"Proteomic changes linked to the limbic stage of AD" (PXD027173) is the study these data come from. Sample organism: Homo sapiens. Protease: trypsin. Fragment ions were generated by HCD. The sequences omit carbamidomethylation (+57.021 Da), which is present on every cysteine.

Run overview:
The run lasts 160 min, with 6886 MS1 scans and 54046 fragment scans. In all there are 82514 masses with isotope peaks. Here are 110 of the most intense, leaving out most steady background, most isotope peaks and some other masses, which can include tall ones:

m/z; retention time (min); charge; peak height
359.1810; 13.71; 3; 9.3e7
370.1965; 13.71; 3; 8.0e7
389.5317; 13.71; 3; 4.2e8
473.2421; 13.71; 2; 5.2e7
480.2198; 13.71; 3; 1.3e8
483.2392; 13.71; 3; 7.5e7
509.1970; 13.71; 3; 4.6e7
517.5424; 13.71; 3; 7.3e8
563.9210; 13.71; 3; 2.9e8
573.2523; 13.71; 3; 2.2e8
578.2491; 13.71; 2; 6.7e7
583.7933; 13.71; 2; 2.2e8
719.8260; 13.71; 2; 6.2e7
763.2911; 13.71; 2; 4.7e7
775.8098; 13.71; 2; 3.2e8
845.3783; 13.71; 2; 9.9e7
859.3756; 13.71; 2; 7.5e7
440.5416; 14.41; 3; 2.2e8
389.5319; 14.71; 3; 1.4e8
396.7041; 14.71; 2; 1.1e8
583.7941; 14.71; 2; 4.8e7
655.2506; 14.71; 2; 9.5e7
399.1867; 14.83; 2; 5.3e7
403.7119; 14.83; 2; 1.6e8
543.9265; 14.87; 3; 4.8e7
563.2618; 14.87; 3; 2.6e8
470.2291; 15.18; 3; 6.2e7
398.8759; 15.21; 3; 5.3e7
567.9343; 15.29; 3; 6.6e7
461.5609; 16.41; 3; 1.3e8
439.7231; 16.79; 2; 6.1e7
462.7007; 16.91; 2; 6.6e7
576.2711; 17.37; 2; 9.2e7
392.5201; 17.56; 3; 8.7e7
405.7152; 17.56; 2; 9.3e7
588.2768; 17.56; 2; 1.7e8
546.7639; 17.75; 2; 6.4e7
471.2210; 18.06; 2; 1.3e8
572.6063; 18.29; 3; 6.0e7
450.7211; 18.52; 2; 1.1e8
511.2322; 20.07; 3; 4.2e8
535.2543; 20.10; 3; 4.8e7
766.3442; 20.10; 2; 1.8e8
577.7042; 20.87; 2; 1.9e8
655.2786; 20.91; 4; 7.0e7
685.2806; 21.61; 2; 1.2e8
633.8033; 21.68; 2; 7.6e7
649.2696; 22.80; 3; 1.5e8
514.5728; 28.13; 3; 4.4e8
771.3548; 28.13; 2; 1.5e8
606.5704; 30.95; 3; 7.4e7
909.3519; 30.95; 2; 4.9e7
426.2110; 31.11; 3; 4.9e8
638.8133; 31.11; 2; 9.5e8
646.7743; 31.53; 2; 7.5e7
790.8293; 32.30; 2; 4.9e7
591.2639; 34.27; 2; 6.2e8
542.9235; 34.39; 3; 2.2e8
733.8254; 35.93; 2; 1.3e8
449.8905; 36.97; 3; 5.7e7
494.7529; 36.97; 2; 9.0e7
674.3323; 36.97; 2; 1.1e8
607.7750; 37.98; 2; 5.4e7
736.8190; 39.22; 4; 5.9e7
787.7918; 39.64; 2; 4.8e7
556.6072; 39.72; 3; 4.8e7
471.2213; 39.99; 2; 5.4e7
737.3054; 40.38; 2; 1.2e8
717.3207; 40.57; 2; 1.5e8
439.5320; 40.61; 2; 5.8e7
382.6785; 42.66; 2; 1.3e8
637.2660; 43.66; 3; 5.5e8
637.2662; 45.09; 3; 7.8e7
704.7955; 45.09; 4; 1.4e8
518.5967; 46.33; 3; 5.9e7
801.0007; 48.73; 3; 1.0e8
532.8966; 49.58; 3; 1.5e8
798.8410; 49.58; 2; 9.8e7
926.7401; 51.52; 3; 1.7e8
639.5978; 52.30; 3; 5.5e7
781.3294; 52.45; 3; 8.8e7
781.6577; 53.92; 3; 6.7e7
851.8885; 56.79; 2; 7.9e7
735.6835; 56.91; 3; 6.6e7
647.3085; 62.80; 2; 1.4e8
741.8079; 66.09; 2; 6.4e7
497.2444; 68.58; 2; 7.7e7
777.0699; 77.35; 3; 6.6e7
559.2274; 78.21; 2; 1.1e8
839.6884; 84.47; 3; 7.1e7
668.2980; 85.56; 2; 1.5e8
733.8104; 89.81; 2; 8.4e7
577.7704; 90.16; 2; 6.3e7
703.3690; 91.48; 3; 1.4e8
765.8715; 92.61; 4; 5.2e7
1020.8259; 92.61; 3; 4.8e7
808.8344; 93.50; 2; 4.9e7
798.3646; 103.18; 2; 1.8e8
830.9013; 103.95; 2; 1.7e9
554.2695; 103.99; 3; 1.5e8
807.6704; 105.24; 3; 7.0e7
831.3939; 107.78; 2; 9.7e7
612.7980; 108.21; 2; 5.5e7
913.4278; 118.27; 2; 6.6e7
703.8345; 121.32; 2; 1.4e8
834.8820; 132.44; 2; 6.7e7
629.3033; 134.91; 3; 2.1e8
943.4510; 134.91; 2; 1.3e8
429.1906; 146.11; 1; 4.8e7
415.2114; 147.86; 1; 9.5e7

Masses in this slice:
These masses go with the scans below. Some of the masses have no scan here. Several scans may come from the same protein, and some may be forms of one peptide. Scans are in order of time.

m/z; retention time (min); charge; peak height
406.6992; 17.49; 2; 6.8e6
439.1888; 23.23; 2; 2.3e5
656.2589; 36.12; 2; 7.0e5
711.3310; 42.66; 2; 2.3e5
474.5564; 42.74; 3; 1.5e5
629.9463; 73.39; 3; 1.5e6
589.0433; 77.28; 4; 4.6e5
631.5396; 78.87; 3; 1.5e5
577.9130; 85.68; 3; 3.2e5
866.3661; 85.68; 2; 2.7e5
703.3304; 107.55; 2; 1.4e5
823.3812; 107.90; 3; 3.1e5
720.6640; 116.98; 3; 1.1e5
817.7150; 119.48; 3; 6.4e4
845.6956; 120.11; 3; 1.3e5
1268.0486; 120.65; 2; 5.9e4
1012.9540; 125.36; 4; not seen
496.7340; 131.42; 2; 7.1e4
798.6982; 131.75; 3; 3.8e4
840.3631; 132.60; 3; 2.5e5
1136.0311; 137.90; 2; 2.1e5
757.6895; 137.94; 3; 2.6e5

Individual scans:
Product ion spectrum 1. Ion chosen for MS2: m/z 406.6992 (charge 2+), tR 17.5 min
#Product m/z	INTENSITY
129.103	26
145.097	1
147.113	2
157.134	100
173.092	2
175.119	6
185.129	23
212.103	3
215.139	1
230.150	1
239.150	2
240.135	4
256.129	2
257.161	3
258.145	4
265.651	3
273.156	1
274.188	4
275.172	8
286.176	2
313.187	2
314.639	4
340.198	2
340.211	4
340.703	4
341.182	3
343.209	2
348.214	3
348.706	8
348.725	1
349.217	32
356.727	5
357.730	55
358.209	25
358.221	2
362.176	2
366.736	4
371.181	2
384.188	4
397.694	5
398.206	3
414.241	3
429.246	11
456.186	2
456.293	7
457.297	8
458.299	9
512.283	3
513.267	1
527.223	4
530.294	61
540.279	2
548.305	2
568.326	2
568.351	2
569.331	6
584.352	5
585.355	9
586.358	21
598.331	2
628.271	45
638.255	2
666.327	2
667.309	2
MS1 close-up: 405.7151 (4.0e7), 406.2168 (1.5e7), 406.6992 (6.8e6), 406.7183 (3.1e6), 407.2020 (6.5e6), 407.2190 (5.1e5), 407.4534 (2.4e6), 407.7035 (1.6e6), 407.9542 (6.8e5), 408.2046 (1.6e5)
Potential peptides: {"LATAT(+79.97)GAK": 0.98}
Source protein: WD repeat-containing protein 11 (WDR11, Q9BZH6)
Explained peaks:
ion	m/z
y1-H2O	129.103
int AT-CO	145.097
y1	147.113
a2	157.134
int AT	173.092
b2	185.129
y3-H2O	257.161
y3-NH3	258.145
y6-H3PO4++	265.651
y3	275.172
b3	286.176
y6++	314.639
y4-H3PO4	358.209
precursor-H2O++	397.694
y5-H3PO4	429.246
y4	456.186
y5	527.223
y6-H3PO4	530.294
y6	628.271

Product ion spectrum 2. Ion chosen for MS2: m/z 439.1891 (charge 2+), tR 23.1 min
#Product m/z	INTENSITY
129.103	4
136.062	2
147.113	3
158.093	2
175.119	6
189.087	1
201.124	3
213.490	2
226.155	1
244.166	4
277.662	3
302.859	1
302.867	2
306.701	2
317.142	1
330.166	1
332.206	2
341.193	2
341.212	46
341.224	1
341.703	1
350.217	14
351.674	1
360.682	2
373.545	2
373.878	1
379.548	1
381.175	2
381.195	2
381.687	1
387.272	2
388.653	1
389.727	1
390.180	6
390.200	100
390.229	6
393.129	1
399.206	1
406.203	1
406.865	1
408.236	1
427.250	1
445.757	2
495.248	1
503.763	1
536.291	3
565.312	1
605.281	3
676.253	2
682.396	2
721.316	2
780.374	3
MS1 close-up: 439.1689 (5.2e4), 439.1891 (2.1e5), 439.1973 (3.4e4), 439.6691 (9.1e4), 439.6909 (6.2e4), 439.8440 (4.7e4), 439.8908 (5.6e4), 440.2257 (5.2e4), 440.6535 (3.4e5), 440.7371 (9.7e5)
Potential peptides: no peptide assigned

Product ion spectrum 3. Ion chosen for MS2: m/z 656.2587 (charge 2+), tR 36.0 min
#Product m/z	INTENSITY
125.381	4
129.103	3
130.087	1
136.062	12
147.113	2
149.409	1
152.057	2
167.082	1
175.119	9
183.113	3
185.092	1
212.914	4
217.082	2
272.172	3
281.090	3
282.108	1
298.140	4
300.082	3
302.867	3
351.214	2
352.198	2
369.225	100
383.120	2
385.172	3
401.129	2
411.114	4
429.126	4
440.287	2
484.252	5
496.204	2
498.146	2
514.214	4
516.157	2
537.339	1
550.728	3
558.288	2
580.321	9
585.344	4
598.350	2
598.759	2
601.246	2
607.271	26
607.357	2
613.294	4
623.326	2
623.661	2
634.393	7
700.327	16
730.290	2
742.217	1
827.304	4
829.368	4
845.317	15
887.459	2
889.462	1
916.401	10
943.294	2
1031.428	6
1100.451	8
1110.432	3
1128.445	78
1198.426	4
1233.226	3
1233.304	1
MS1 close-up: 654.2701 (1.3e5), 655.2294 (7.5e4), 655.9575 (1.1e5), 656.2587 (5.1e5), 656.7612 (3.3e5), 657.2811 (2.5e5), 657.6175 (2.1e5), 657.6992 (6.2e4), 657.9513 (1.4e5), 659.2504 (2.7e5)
Potential peptides: {"IS(+79.97)DSESEDPPR": 0.99}
Source protein: Protein IWS1 homolog (IWS1, Q96ST2)
Explained peaks:
ion	m/z
y1	175.119
b2-H3PO4	183.113
int SE	217.082
y2	272.172
b2	281.090
b3-H3PO4	298.140
y3-H2O	351.214
y3-NH3	352.198
y3	369.225
b4-H3PO4	385.172
y4	484.252
b5-H3PO4	514.214
y10-H3PO4++	550.728
b6-H3PO4	601.246
precursor-H3PO4++	607.271
y5	613.294
y6	700.327
b7-H3PO4	730.290
y7	829.368
b8-H3PO4	845.317
y8	916.401
b8	943.294
y9	1031.428
y10-H3PO4	1100.451
y10	1198.426

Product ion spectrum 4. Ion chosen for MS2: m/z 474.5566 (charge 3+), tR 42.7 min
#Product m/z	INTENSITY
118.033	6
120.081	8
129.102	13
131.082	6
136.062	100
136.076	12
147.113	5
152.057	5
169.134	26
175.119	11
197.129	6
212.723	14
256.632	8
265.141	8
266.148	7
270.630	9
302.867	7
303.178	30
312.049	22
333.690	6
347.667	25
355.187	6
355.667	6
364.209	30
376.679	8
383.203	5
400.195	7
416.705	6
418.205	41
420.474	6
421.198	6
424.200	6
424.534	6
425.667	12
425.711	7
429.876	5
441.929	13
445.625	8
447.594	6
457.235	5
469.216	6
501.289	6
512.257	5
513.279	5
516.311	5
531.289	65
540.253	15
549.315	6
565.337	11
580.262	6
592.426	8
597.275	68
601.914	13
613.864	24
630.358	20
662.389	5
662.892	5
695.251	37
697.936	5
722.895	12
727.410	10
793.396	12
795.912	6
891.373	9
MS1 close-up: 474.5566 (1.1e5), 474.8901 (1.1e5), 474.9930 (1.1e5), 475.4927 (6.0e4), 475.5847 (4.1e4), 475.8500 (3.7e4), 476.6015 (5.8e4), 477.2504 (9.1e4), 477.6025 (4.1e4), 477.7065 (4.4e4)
Potential peptides: {"RQDS(+79.97)AGPVLDGAR": 0.99}
Source protein: Cingulin-like protein 1 (CGNL1, Q0VF96)
Explained peaks:
ion	m/z
int PV-CO	169.134
y1	175.119
int PV	197.129
y5++	266.148
b5-H3PO4++	270.630
y3	303.178
b7-H3PO4++	347.667
y7++	364.209
b3	400.195
y4	418.205
b4-H3PO4	469.216
y5-H2O	513.279
y5	531.289
b5-H3PO4	540.253
b6-H3PO4	597.275
y6	630.358
b6	695.251
y7	727.410
b8-H3PO4	793.396
b8	891.373

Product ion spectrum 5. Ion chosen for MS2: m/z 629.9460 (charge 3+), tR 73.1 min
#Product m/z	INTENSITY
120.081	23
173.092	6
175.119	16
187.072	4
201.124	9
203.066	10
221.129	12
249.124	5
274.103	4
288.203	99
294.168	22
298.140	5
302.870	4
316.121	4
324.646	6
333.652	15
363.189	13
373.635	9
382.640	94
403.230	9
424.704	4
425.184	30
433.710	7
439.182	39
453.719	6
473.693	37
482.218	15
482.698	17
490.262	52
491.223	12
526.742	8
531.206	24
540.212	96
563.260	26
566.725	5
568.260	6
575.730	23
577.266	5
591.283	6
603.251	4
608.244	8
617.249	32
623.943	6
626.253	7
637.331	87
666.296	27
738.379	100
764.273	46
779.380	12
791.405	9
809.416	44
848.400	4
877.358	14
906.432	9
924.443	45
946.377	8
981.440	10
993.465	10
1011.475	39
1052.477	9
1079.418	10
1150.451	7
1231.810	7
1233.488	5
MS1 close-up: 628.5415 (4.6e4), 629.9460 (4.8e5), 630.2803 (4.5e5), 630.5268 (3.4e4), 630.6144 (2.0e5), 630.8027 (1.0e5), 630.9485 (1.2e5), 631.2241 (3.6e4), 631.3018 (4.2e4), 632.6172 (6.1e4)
Potential peptides: {"RHS(+79.97)TSDLSDATFSDIR": 0.75, "RHST(+79.97)SDLSDATFSDIR": 0.15, "RHSTS(+79.97)DLSDATFSDIR": 0.10}
These differ only in where the modification sits.
Source protein: Rho GTPase-activating protein 23 (ARHGAP23, Q9P227)
Explained peaks, assuming the first:
ion	m/z
imm F	120.081
int AT	173.092
y1	175.119
int DA	187.072
int LS	201.124
int SD	203.066
int TF-CO	221.129
int TF	249.124
int SDA	274.103
y2	288.203
b2	294.168
b5-H2O++	316.121
b6-H3PO4++	333.652
b3-H3PO4	363.189
b6-H2O++	373.635
b6++	382.640
y3	403.230
b8-H3PO4++	433.710
b7++	439.182
y8-H2O++	453.719
b8-H2O++	473.693
b8++	482.698
y4	490.262
b9-H3PO4++	491.223
b10-H3PO4++	526.742
b9-H2O++	531.206
b9++	540.212
b10-H2O++	566.725
b10++	575.730
b11-H3PO4++	577.266
b11-H2O++	617.249
precursor-H2O+++	623.943
b11++	626.253
y5	637.331
b6-H3PO4	666.296
y6	738.379
b6	764.273
b7-H3PO4	779.380
y7-H2O	791.405
y7	809.416
b7	877.358
y8-H2O	906.432
y8	924.443
b8-H2O	946.377
b9-H3PO4	981.440
y9-H2O	993.465
y9	1011.475
b10-H3PO4	1052.477
b9	1079.418
b10	1150.451
b11-H2O	1233.488

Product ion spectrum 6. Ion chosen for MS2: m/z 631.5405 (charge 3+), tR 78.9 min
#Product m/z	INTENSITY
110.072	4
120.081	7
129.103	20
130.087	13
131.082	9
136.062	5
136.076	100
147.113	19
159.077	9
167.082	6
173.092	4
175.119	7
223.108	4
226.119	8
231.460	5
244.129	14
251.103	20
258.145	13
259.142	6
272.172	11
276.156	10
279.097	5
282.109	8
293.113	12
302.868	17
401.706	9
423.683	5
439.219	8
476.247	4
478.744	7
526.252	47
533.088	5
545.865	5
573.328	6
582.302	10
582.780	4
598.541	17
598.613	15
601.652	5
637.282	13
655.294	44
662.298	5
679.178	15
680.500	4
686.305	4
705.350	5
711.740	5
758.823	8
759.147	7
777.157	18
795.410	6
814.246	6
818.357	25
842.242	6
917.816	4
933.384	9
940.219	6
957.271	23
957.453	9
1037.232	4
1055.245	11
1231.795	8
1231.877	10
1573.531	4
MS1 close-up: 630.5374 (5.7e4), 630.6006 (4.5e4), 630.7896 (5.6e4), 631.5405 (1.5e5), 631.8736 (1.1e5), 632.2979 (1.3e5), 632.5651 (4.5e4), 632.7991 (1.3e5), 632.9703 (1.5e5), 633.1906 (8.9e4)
Potential peptides: unassigned

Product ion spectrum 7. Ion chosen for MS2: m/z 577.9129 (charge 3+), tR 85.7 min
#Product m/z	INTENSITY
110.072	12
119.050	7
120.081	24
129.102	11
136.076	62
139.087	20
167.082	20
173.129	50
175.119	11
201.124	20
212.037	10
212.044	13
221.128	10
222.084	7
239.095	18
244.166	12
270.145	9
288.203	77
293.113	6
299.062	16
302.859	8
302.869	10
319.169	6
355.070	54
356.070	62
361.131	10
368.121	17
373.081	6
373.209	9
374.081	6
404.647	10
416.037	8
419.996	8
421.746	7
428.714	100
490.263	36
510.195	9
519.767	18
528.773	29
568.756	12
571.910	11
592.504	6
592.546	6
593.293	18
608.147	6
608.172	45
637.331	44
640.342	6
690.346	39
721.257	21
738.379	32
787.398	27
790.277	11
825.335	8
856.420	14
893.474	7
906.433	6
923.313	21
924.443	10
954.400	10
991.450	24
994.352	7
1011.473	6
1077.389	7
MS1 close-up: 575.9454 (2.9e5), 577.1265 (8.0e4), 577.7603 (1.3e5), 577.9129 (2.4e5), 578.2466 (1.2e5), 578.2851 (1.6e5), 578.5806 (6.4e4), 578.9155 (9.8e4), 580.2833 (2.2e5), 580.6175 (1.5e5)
Potential peptides: {"HS(+79.97)TSDLSDATFSDIR": 0.65, "HSTS(+79.97)DLSDATFSDIR": 0.20, "HST(+79.97)SDLSDATFSDIR": 0.10}
These differ only in where the modification sits.
Source protein: Rho GTPase-activating protein 23 (ARHGAP23, Q9P227)
Explained peaks, assuming the first:
ion	m/z
imm H	110.072
imm F	120.081
y1	175.119
y2	288.203
y5++	319.169
b6++	361.131
b7++	404.647
y4	490.263
b5-H3PO4	510.195
precursor-H2O+++	571.910
b5	608.172
y5	637.331
b6	721.257
y6	738.379
b7-H2O	790.277
b8-H3PO4	825.335
y8-H2O	906.433
b8	923.313
y8	924.443
b9	994.352
y9	1011.473
b10-H2O	1077.389

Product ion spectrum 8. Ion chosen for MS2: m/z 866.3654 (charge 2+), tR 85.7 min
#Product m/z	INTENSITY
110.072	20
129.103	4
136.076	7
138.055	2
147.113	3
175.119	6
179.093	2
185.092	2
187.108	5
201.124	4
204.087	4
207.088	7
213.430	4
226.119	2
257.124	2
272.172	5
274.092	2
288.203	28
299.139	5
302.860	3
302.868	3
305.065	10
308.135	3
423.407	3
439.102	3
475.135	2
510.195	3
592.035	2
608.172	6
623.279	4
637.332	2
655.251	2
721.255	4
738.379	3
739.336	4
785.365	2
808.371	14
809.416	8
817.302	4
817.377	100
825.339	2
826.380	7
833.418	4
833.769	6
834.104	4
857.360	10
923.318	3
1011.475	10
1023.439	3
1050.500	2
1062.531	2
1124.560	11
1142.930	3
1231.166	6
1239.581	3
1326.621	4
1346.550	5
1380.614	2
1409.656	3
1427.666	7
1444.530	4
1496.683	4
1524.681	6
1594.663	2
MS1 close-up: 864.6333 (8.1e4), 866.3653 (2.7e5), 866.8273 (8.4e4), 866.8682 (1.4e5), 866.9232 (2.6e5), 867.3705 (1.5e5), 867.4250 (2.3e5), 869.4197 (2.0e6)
Potential peptides: {"HS(+79.97)TSDLSDATFSDIR": 0.99}
Source protein: Rho GTPase-activating protein 23 (ARHGAP23, Q9P227)
Explained peaks:
ion	m/z
imm H	110.072
y1	175.119
int LS	201.124
b2-H3PO4	207.088
y2	288.203
b2	305.065
b3-H3PO4	308.135
b4-H2O	475.135
b5-H3PO4	510.195
b5	608.172
b6-H3PO4	623.279
y5	637.332
b6	721.255
y6	738.379
y7	809.416
precursor-H3PO4++	817.377
b8-H3PO4	825.339
precursor-H2O++	857.360
b8	923.318
y9	1011.475
y10	1124.560
y11	1239.581
y12	1326.621
b13-H3PO4	1346.550
y13-H2O	1409.656
y13	1427.666
b13	1444.530
y14-H3PO4	1496.683
y14	1594.663

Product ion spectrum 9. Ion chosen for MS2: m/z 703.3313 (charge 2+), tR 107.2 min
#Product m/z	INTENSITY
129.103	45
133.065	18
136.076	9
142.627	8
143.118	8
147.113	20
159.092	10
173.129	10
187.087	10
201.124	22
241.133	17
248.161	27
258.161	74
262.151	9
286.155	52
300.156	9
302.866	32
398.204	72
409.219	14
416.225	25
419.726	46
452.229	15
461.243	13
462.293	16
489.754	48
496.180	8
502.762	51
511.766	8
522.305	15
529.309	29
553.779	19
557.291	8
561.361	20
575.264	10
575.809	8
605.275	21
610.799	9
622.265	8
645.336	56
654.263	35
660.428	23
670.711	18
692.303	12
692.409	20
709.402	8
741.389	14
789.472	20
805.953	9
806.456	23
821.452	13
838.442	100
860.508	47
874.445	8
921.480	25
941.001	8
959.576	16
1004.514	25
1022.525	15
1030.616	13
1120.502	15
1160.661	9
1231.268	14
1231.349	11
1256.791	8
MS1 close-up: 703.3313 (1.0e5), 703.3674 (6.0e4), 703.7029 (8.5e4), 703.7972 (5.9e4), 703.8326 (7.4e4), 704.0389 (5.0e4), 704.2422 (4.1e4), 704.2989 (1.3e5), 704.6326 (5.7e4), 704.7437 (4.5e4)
Potential peptides: {"WVTT(+79.97)PPDIPGSR": 0.99}
Source protein: Mitochondrial outer membrane protein SLC25A46 (SLC25A46, Q96AG3)
Explained peaks:
ion	m/z
imm W	159.092
a2	258.161
y2	262.151
b2	286.155
y4	416.225
y8++	419.726
y9-H3PO4++	461.243
y10-H3PO4++	511.766
y5	529.309
y7	741.389
y8	838.442
y9-H3PO4	921.480
y10-H3PO4	1022.525
y10	1120.502

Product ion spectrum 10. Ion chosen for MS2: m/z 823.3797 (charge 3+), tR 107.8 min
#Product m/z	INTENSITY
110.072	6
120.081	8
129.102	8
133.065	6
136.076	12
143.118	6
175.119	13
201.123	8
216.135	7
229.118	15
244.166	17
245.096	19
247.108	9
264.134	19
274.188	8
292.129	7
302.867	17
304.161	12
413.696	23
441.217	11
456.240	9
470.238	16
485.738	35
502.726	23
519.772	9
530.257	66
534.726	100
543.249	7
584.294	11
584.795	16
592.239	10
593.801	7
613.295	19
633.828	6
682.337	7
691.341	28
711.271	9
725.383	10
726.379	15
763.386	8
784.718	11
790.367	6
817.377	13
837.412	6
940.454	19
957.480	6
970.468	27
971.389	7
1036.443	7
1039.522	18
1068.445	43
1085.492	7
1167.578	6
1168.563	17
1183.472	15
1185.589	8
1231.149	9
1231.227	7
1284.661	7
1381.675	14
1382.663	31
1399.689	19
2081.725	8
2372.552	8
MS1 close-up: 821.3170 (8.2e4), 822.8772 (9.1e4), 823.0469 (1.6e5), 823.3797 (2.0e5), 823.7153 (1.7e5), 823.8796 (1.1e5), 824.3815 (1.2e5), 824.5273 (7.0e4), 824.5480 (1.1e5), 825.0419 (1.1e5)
Potential peptides: {"QYGTISHGIVEVDPM(+15.99)LT(+79.97)PEER at M+1": 0.98}
Source protein: Amyloid beta precursor like protein 2 (APLP2, Q06481)
Explained peaks:
ion	m/z
imm H	110.072
imm Y	136.076
y1	175.119
int IS	201.123
int VE	229.118
int PM(+15.99)	245.096
a2	264.134
b2	292.129
y2	304.161
b8-H2O++	413.696
b9-H2O++	470.238
y8-H3PO4++	485.738
y8-CH4SO++	502.726
b10-H2O++	519.772
y4	530.257
y8++	534.726
y9-H3PO4++	543.249
b11-H2O++	584.294
b11-H2O++ 13C	584.795
y9++	592.239
y5-H3PO4	613.295
b12-H2O++	633.828
b13-H2O++	691.341
y5	711.271
y6-H3PO4	726.379
y13-H3PO4++	763.386
precursor-NH3+++	817.377
b9-NH3	940.454
b9	957.480
y8-H3PO4	970.468
y7	971.389
b10-NH3	1039.522
y8	1068.445
y9-H3PO4	1085.492
b11-H2O	1167.578
b11-NH3	1168.563
y9	1183.472
b11	1185.589
b12	1284.661
b13-H2O	1381.675
b13-NH3	1382.663
b13	1399.689

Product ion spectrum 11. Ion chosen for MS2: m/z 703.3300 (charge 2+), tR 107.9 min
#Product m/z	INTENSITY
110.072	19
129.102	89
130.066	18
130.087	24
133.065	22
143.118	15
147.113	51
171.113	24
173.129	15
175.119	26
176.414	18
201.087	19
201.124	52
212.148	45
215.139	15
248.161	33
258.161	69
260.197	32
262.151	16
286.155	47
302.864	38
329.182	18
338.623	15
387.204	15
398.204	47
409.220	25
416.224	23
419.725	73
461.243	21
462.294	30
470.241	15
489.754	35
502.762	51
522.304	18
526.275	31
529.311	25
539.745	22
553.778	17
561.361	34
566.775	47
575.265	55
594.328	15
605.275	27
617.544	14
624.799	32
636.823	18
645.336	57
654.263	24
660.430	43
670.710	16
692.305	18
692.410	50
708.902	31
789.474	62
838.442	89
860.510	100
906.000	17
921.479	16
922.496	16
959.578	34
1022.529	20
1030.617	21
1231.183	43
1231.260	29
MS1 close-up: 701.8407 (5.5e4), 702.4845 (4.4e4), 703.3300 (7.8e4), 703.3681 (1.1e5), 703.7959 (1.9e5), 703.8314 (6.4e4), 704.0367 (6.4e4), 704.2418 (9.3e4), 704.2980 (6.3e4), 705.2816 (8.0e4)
The same precursor as scan 9. Shared peaks include that scan's b2, y2, y4, y5, y8 and y8++.
Potential peptides: {"WVTT(+79.97)PPDIPGSR": 0.99}
Source protein: Mitochondrial outer membrane protein SLC25A46 (SLC25A46, Q96AG3)
Explained peaks:
ion	m/z
y1	175.119
a2	258.161
y2	262.151
b2	286.155
b3	387.204
y4	416.224
y8++	419.725
y9-H3PO4++	461.243
b4-H3PO4	470.241
y5	529.311
y8	838.442
y9-H3PO4	921.479
y10-H3PO4	1022.529

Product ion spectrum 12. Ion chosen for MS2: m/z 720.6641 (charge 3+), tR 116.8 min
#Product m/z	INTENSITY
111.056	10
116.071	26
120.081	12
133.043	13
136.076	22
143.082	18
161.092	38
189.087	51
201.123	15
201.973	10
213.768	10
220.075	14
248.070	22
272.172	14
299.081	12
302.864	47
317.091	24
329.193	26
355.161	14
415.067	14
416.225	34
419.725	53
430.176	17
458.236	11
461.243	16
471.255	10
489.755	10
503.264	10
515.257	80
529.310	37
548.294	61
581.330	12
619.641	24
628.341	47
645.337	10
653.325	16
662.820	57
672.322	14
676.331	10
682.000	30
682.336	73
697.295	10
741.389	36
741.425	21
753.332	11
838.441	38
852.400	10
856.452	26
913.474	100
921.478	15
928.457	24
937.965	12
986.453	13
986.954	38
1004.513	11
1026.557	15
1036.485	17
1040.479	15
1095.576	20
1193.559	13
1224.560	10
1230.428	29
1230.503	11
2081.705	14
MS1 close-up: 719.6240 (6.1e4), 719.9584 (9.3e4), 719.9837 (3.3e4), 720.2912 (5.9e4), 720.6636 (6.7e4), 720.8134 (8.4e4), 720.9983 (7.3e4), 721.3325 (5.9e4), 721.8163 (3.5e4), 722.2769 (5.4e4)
Relative to scan 9, the neutral mass is about 754.32 Da heavier. The peaks in common include scan 9's y4, y5, y7, y8 and y8++. Shifted by that mass: scan 9's b2 to 1040.479 (b10 here).
Potential peptides: {"STGSDLGHWVTT(+79.97)PPDIPGSR": 0.90}
Source protein: Mitochondrial outer membrane protein SLC25A46 (SLC25A46, Q96AG3)
Explained peaks:
ion	m/z
a2	161.092
b2	189.087
y4	416.225
y8++	419.725
y9-H3PO4++	461.243
y5	529.310
y7	741.389
y8	838.441
y9-H3PO4	921.478
y18++	986.453
b10	1040.479
b12-H3PO4	1224.560

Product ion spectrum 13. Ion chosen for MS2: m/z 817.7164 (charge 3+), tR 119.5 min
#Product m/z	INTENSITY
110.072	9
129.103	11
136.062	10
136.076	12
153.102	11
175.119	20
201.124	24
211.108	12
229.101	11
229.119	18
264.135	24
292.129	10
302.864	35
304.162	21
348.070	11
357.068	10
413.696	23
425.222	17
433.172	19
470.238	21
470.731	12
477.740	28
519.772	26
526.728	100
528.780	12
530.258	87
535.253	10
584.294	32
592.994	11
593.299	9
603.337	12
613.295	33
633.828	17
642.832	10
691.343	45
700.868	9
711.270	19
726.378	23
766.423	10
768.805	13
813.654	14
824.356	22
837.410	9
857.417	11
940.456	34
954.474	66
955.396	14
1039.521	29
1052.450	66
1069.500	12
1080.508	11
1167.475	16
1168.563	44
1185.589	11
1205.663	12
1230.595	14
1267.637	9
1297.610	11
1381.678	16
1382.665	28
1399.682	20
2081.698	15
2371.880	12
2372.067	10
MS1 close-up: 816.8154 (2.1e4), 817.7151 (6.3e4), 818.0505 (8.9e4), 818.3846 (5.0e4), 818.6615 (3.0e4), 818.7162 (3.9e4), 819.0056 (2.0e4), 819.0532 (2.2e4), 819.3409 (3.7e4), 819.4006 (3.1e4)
Potential peptides: {"QYGTISHGIVEVDPMLT(+79.97)PEER": 0.99}
Source protein: Amyloid beta precursor like protein 2 (APLP2, Q06481)
Explained peaks:
ion	m/z
imm H	110.072
imm Y	136.076
y1	175.119
int IS	201.124
int VE-H2O	211.108
int PM	229.101
int VE	229.119
a2	264.135
b2	292.129
y2	304.162
b8-H2O++	413.696
b4-NH3	433.172
b9-H2O++	470.238
b9-NH3++	470.731
y8-H3PO4++	477.740
b10-H2O++	519.772
y8++	526.728
b10++	528.780
y4	530.258
y9-H3PO4++	535.253
b11-H2O++	584.294
b11++	593.299
y5-H3PO4	613.295
b12-H2O++	633.828
b12++	642.832
b13-H2O++	691.343
y5	711.270
y6-H3PO4	726.378
y6	824.356
y7-H3PO4	857.417
b9-NH3	940.456
y8-H3PO4	954.474
y7	955.396
b10-NH3	1039.521
y8	1052.450
y9-H3PO4	1069.500
y19++	1080.508
y9	1167.475
b11-NH3	1168.563
b11	1185.589
b12-NH3	1267.637
y11-H3PO4	1297.610
b13-H2O	1381.678
b13-NH3	1382.665
b13	1399.682

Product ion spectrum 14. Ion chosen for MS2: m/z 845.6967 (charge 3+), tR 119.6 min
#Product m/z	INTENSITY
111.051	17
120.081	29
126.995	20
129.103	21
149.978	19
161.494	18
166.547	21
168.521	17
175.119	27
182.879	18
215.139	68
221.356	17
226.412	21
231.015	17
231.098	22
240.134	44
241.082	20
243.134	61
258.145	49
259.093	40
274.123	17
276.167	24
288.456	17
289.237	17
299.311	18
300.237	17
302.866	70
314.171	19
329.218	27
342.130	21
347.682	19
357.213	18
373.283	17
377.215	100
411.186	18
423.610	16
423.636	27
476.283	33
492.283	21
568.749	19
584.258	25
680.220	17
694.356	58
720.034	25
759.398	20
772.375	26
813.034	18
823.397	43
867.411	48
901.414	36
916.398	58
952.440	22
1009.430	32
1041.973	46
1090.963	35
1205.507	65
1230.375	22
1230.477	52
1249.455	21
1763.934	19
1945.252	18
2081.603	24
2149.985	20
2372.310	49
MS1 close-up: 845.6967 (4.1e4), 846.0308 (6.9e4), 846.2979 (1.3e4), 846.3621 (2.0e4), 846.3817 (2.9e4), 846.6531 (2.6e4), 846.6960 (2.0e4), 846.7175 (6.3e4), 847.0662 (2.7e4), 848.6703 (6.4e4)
Potential peptides: {"ELTEELGELEASS(+79.97)DEEAM(+15.99)VTTR": 0.85, "ELTEELGELEAS(+79.97)SDEEAM(+15.99)VTTR": 0.15}
These differ only in where the modification sits.
Source protein: Isoform 5 of Ankyrin-2 (ANK2, Q01484-7)
Explained peaks, assuming the first:
ion	m/z
y1	175.119
a2	215.139
b2	243.134
y2	276.167
int LEA	314.171
y6++	347.682
y3	377.215
y4	476.283
y10-H3PO4++	568.749
b5-H2O	584.258
y6	694.356
y7-CH4SO	759.398
b7	772.375
precursor-H3PO4+++	813.034
y7	823.397
b8	901.414
y8	952.440

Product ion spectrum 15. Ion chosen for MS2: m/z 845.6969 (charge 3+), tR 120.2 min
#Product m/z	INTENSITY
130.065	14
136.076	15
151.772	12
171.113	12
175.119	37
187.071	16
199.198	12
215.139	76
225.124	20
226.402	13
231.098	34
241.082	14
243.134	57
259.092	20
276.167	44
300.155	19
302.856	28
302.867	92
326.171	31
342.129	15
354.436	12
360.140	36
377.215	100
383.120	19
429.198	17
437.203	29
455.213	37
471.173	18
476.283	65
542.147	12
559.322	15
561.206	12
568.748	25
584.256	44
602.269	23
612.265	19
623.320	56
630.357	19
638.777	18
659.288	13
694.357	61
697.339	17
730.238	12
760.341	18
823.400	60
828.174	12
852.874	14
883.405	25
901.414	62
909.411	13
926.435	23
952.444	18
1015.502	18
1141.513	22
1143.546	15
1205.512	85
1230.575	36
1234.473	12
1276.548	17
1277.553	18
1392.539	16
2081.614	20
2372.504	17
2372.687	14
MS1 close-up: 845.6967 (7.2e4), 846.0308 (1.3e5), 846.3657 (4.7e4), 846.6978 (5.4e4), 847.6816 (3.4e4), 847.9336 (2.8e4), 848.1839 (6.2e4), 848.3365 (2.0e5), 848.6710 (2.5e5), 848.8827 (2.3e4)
The same precursor as scan 14. Recurring here: scan 14's b8, y1, y2, y3, y4, y6, y7 and y8.
Potential peptides: {"ELTEELGELEASS(+79.97)DEEAM(+15.99)VTTR": 0.98}
Source protein: Isoform 5 of Ankyrin-2 (ANK2, Q01484-7)
Explained peaks:
ion	m/z
int LG	171.113
y1	175.119
int GE	187.071
a2	215.139
b2-H2O	225.124
int TE	231.098
int EE-H2O	241.082
b2	243.134
int EE	259.092
y2	276.167
int ELG	300.155
b3-H2O	326.171
int TEE-H2O	342.129
int TEE	360.140
y3	377.215
int EELG	429.198
b4-H2O	455.213
y4	476.283
y5-CH4SO	559.322
y10-H3PO4++	568.748
b5-H2O	584.256
b5	602.269
y11-H3PO4++	612.265
y5	623.320
y6-CH4SO	630.357
y6	694.357
b6-H2O	697.339
y7	823.400
b8-H2O	883.405
b8	901.414
y8	952.444
b10	1143.546
y10	1234.473
y12	1392.539

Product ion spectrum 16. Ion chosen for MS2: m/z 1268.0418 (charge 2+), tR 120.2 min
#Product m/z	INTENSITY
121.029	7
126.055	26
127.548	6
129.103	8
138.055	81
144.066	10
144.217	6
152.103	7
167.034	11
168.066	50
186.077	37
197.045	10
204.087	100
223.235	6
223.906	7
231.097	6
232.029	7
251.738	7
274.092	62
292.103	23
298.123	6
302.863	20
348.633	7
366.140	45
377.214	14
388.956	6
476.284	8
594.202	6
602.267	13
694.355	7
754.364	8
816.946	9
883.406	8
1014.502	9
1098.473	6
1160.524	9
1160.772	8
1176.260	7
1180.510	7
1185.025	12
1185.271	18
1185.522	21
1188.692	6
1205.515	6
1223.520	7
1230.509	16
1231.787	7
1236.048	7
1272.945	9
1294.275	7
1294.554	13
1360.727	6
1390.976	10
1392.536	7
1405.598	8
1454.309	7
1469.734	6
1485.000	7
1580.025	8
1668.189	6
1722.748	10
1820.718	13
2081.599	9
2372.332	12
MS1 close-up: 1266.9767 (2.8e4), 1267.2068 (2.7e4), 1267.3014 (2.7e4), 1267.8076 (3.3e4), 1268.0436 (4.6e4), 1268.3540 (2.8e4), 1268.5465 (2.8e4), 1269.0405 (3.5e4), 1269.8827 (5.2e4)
The same neutral mass as scan 15, in a different charge state and at about the same time. Shared peaks include scan 15's b5, y3, y4, y6 and y12.
Potential peptides: {"ELTEELGELEASS(+79.97)DEEAM(+15.99)VTTR": 0.60, "ELTEELGELEAS(+79.97)SDEEAM(+15.99)VTTR": 0.30}
These differ only in where the modification sits.
Source protein: Isoform 5 of Ankyrin-2 (ANK2, Q01484-7)
Explained peaks, assuming the first:
ion	m/z
y3	377.214
y4	476.284
b5	602.267
y6	694.355
b7-H2O	754.364
b8-H2O	883.406
b9	1014.502
y11-H3PO4	1223.520
precursor-CH4SO++	1236.048
y12-H3PO4	1294.554
y12	1392.536
y16-H3PO4	1722.748
y16	1820.718

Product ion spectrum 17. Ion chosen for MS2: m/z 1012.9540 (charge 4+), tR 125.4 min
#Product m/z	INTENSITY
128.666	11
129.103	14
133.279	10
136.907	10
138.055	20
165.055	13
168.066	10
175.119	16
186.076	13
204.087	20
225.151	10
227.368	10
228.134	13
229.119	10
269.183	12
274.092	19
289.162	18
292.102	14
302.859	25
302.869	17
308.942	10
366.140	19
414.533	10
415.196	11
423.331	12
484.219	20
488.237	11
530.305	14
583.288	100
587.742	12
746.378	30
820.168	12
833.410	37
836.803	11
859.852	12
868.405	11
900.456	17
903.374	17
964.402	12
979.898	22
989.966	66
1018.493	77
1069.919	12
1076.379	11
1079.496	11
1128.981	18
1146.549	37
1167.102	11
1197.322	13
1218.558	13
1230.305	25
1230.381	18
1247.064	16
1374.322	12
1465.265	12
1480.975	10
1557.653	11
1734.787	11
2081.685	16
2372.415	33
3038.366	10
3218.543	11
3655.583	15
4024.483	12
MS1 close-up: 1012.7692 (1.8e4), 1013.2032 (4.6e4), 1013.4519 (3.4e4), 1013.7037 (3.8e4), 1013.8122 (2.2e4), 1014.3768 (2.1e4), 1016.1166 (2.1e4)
Potential peptides: {"S(+79.97)PPYGVPTTSTPYEGPTEEPFSSGGGGSVQGQSSEQLNR": 0.50, "SPPYGVPTTST(+79.97)PYEGPTEEPFSSGGGGSVQGQSSEQLNR": 0.20, "SPPYGVPTTSTPY(+79.97)EGPTEEPFSSGGGGSVQGQSSEQLNR": 0.10, "SPPYGVPTTS(+79.97)TPYEGPTEEPFSSGGGGSVQGQSSEQLNR": 0.05, "something unlisted": 0.15}
These differ only in where the modification sits.
Source protein: Mitochondrial outer membrane protein SLC25A46 (SLC25A46, Q96AG3)
Explained peaks, assuming the first:
ion	m/z
y1	175.119
y2	289.162
int PPYG	415.196
b5-H3PO4	484.219
int PTTST	488.237
y4	530.305
b6-H3PO4	583.288
y6	746.378
y7	833.410
y20++	989.966
y9	1018.493
y10	1146.549
b14	1557.653

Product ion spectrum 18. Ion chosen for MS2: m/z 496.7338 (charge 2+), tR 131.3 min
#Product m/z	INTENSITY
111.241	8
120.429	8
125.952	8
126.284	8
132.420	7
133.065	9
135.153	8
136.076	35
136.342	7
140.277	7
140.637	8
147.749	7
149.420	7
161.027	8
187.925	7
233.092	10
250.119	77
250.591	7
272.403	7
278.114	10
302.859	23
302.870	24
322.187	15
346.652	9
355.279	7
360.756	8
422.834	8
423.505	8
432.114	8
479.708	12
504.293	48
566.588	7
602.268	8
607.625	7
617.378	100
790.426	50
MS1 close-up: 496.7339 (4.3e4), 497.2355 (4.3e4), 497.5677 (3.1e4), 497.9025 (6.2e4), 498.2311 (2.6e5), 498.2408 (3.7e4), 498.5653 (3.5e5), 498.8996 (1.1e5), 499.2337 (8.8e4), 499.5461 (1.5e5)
Potential peptides: {"NYLS(+79.97)IFR": 0.98}
Source protein: Calpain-1 catalytic subunit (CAPN1, P07384)
Explained peaks:
ion	m/z
imm Y	136.076
a2	250.119
b2	278.114
y2	322.187
y4-H3PO4	504.293
y4	602.268
y5-H3PO4	617.378

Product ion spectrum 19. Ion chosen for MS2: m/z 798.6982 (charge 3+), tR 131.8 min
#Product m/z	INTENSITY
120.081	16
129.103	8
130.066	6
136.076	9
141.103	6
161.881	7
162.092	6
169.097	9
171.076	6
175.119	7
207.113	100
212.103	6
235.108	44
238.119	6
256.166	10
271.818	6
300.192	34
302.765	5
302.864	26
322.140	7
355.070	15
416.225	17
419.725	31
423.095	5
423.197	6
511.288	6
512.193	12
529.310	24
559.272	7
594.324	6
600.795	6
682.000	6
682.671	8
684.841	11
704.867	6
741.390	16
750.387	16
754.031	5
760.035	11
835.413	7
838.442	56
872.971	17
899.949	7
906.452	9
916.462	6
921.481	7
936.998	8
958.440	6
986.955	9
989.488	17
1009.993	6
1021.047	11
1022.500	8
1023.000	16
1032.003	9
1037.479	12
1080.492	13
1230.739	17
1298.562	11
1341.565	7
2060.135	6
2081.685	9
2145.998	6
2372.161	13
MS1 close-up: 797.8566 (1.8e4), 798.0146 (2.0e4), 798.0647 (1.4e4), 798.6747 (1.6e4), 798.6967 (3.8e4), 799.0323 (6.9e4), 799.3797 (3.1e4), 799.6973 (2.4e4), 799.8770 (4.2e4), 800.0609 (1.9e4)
Compared with scan 12, this peptide measures about 234.10 Da heavier. Shared peaks include scan 12's y4, y5, y7, y8 and y8++.
Potential peptides: {"SFSTGSDLGHWVTT(+79.97)PPDIPGSR": 0.70, "SFSTGSDLGHWVT(+79.97)TPPDIPGSR": 0.10, "SFSTGS(+79.97)DLGHWVTTPPDIPGSR": 0.05}
These differ only in where the modification sits.
Source protein: Mitochondrial outer membrane protein SLC25A46 (SLC25A46, Q96AG3)
Explained peaks, assuming the first:
ion	m/z
imm F	120.081
y1	175.119
a2	207.113
b2	235.108
b3	322.140
y4	416.225
y8++	419.725
int DLGH	423.197
y5	529.310
y7	741.390
y8	838.442
y9-H3PO4	921.481
y20++	1080.492

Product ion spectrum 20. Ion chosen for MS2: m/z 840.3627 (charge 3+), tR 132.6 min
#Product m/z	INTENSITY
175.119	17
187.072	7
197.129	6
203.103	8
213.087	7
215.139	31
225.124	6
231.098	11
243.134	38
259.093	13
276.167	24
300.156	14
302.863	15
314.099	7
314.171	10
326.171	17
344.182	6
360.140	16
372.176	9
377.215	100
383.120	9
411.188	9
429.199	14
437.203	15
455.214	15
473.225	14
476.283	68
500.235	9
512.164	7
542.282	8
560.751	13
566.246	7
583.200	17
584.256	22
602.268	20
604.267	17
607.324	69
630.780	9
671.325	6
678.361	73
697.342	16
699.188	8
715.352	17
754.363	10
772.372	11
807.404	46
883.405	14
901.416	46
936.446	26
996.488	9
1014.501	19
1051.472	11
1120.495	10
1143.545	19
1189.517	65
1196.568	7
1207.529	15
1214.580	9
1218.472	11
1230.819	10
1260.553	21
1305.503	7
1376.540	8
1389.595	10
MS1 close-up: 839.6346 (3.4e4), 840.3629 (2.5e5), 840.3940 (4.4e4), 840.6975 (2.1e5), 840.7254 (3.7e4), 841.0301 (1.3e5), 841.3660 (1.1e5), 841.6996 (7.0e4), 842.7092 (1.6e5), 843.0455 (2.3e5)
Against scan 14, this peptide measures about 16.00 Da lighter. The peaks in common include that scan's b2, b7, b8, y1, y2, y3 and y4. Moved by the same mass: that scan's y6 to 678.361, y7 to 807.404, y8 to 936.446.
Potential peptides: {"ELTEELGELEASS(+79.97)DEEAMVTTR": 0.99}
Source protein: Isoform 5 of Ankyrin-2 (ANK2, Q01484-7)
Explained peaks:
ion	m/z
y1	175.119
int GE	187.072
int TT	203.103
int TE-H2O	213.087
a2	215.139
b2-H2O	225.124
int TE	231.098
b2	243.134
int EE	259.093
y2	276.167
int ELG	300.156
int LEA	314.171
b3-H2O	326.171
b3	344.182
int TEE	360.140
int EEL	372.176
y3	377.215
int EELG	429.199
b4-H2O	455.214
b4	473.225
y4	476.283
y10-H3PO4++	560.751
b5-H2O	584.256
b5	602.268
y11-H3PO4++	604.267
y5	607.324
y6	678.361
b6-H2O	697.342
b6	715.352
b7-H2O	754.363
b7	772.372
y7	807.404
b8-H2O	883.405
b8	901.416
y8	936.446
b9-H2O	996.488
b9	1014.501
y9	1051.472
y10-H3PO4	1120.495
b10	1143.545
b11-H2O	1196.568
y11-H3PO4	1207.529
b11	1214.580
y10	1218.472
y11	1305.503
y12	1376.540

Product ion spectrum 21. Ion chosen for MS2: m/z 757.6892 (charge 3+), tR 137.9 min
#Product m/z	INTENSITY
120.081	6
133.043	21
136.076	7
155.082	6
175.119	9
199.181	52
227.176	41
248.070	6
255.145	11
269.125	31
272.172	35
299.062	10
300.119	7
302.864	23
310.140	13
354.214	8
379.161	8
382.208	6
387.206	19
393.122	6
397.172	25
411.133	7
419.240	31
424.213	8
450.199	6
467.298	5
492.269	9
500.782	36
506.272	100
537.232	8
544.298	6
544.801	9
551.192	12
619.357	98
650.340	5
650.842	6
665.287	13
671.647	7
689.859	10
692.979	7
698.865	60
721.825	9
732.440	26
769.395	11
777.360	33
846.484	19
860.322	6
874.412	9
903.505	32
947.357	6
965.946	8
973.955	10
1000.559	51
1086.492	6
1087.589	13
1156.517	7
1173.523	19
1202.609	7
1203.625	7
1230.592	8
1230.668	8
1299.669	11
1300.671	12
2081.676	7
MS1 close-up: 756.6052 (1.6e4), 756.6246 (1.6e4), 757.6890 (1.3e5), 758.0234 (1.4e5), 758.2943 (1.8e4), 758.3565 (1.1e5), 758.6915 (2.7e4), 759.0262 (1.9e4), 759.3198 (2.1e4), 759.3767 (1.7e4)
Potential peptides: {"LLCSYGT(+79.97)PPDSPGNLLSFPR": 0.60, "LLCS(+79.97)YGTPPDSPGNLLSFPR": 0.35}
These differ only in where the modification sits.
Source protein: Phosphatidylinositol 5-phosphate 4-kinase type-2 beta (PIP4K2B, P78356)
Explained peaks, assuming the first:
ion	m/z
imm F	120.081
imm C(cam)	133.043
imm Y	136.076
int PG	155.082
y1	175.119
a2	199.181
b2	227.176
int CS	248.070
y2-NH3	255.145
int PGN	269.125
y2	272.172
int PDS	300.119
int PPD	310.140
int PGNL	382.208
b3	387.206
int CSY-H2O	393.122
int PPDS	397.172
int CSY	411.133
y3	419.240
y9-NH3++	492.269
y9++	500.782
y4	506.272
y10++	544.298
y10++ 13C	544.801
y5	619.357
y12++	650.340
y12++ 13C	650.842
y13-H2O++	689.859
y13++	698.865
y6	732.440
b7-H3PO4	777.360
y7	846.484
b8-H3PO4	874.412
y8	903.505
y18-H3PO4++	973.955
y9	1000.559
b10-H3PO4	1086.492
y10	1087.589
b11-H3PO4	1173.523
y11	1202.609
y12	1299.669
y12 13C	1300.671

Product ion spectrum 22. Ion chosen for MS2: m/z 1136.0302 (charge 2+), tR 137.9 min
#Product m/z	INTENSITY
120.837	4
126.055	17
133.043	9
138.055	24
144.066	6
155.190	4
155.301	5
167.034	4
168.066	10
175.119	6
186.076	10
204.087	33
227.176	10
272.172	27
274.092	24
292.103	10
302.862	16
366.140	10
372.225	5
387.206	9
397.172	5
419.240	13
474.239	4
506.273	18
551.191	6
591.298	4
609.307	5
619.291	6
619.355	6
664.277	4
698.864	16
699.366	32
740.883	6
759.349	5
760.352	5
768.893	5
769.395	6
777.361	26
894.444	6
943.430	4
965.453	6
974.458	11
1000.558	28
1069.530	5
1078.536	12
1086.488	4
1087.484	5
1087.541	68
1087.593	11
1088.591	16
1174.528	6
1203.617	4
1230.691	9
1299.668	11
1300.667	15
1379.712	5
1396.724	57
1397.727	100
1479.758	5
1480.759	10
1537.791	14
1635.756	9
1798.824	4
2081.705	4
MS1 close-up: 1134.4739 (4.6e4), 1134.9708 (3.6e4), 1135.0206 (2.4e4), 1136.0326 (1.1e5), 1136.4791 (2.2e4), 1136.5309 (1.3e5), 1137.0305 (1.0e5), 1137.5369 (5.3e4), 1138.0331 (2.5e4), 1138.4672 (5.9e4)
Potential peptides: {"LLCSYGT(+79.97)PPDSPGNLLSFPR": 0.98}
Source protein: Phosphatidylinositol 5-phosphate 4-kinase type-2 beta (PIP4K2B, P78356)
Explained peaks:
ion	m/z
imm C(cam)	133.043
y1	175.119
b2	227.176
y2	272.172
b3	387.206
int PPDS	397.172
y3	419.240
b4	474.239
y4	506.273
b5-H2O	619.291
y5	619.355
y13++	698.864
y15-H3PO4++	768.893
y15-H3PO4++ 13C	769.395
b7-H3PO4	777.361
y9	1000.558
b10-H3PO4	1086.488
b10-H3PO4 13C	1087.484
y10	1087.593
y12	1299.668
y12 13C	1300.667
y13	1396.724
y14-H3PO4	1479.758

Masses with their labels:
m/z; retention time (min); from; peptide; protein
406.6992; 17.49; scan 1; LATAT(+79.97)GAK; WDR11
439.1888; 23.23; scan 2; not assigned; -
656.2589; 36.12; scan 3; IS(+79.97)DSESEDPPR; IWS1
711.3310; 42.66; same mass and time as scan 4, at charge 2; RQDS(+79.97)AGPVLDGAR; CGNL1
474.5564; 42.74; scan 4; RQDS(+79.97)AGPVLDGAR; CGNL1
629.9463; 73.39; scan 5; RHS(+79.97)TSDLSDATFSDIR (site uncertain); ARHGAP23
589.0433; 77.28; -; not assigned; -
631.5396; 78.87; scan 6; not assigned; -
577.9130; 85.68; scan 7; HS(+79.97)TSDLSDATFSDIR (site uncertain); ARHGAP23
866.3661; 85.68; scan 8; HS(+79.97)TSDLSDATFSDIR; ARHGAP23
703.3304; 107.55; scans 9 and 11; WVTT(+79.97)PPDIPGSR; SLC25A46
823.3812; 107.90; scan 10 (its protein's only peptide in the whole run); QYGTISHGIVEVDPM(+15.99)LT(+79.97)PEER at M+1; APLP2 (rests on one peptide)
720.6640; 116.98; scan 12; STGSDLGHWVTT(+79.97)PPDIPGSR; SLC25A46
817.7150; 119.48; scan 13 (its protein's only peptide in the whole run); QYGTISHGIVEVDPMLT(+79.97)PEER; APLP2 (rests on one peptide)
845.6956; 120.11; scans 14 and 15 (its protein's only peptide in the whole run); ELTEELGELEASS(+79.97)DEEAM(+15.99)VTTR; ANK2 (rests on one peptide)
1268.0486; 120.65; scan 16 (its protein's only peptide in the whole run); ELTEELGELEASS(+79.97)DEEAM(+15.99)VTTR (site uncertain); ANK2 (rests on one peptide)
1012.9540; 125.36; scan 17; S(+79.97)PPYGVPTTSTPYEGPTEEPFSSGGGGSVQGQSSEQLNR (site uncertain); SLC25A46
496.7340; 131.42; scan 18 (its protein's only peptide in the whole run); NYLS(+79.97)IFR; CAPN1 (rests on one peptide)
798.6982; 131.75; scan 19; SFSTGSDLGHWVTT(+79.97)PPDIPGSR (site uncertain); SLC25A46
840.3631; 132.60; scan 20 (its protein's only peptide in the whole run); ELTEELGELEASS(+79.97)DEEAMVTTR; ANK2 (rests on one peptide)
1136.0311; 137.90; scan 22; LLCSYGT(+79.97)PPDSPGNLLSFPR; PIP4K2B
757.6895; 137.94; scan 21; LLCSYGT(+79.97)PPDSPGNLLSFPR (site uncertain); PIP4K2B

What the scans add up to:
- Scans 5, 7 and 8: 2 peptides of Rho GTPase-activating protein 23 (ARHGAP23, Q9P227). These scans cover residues 675-690 of its 1491 residues.
- Scans 9, 11, 12, 17 and 19: 4 peptides of Mitochondrial outer membrane protein SLC25A46 (SLC25A46, Q96AG3). These scans cover residues 32-53 and 61-99 of its 418 residues.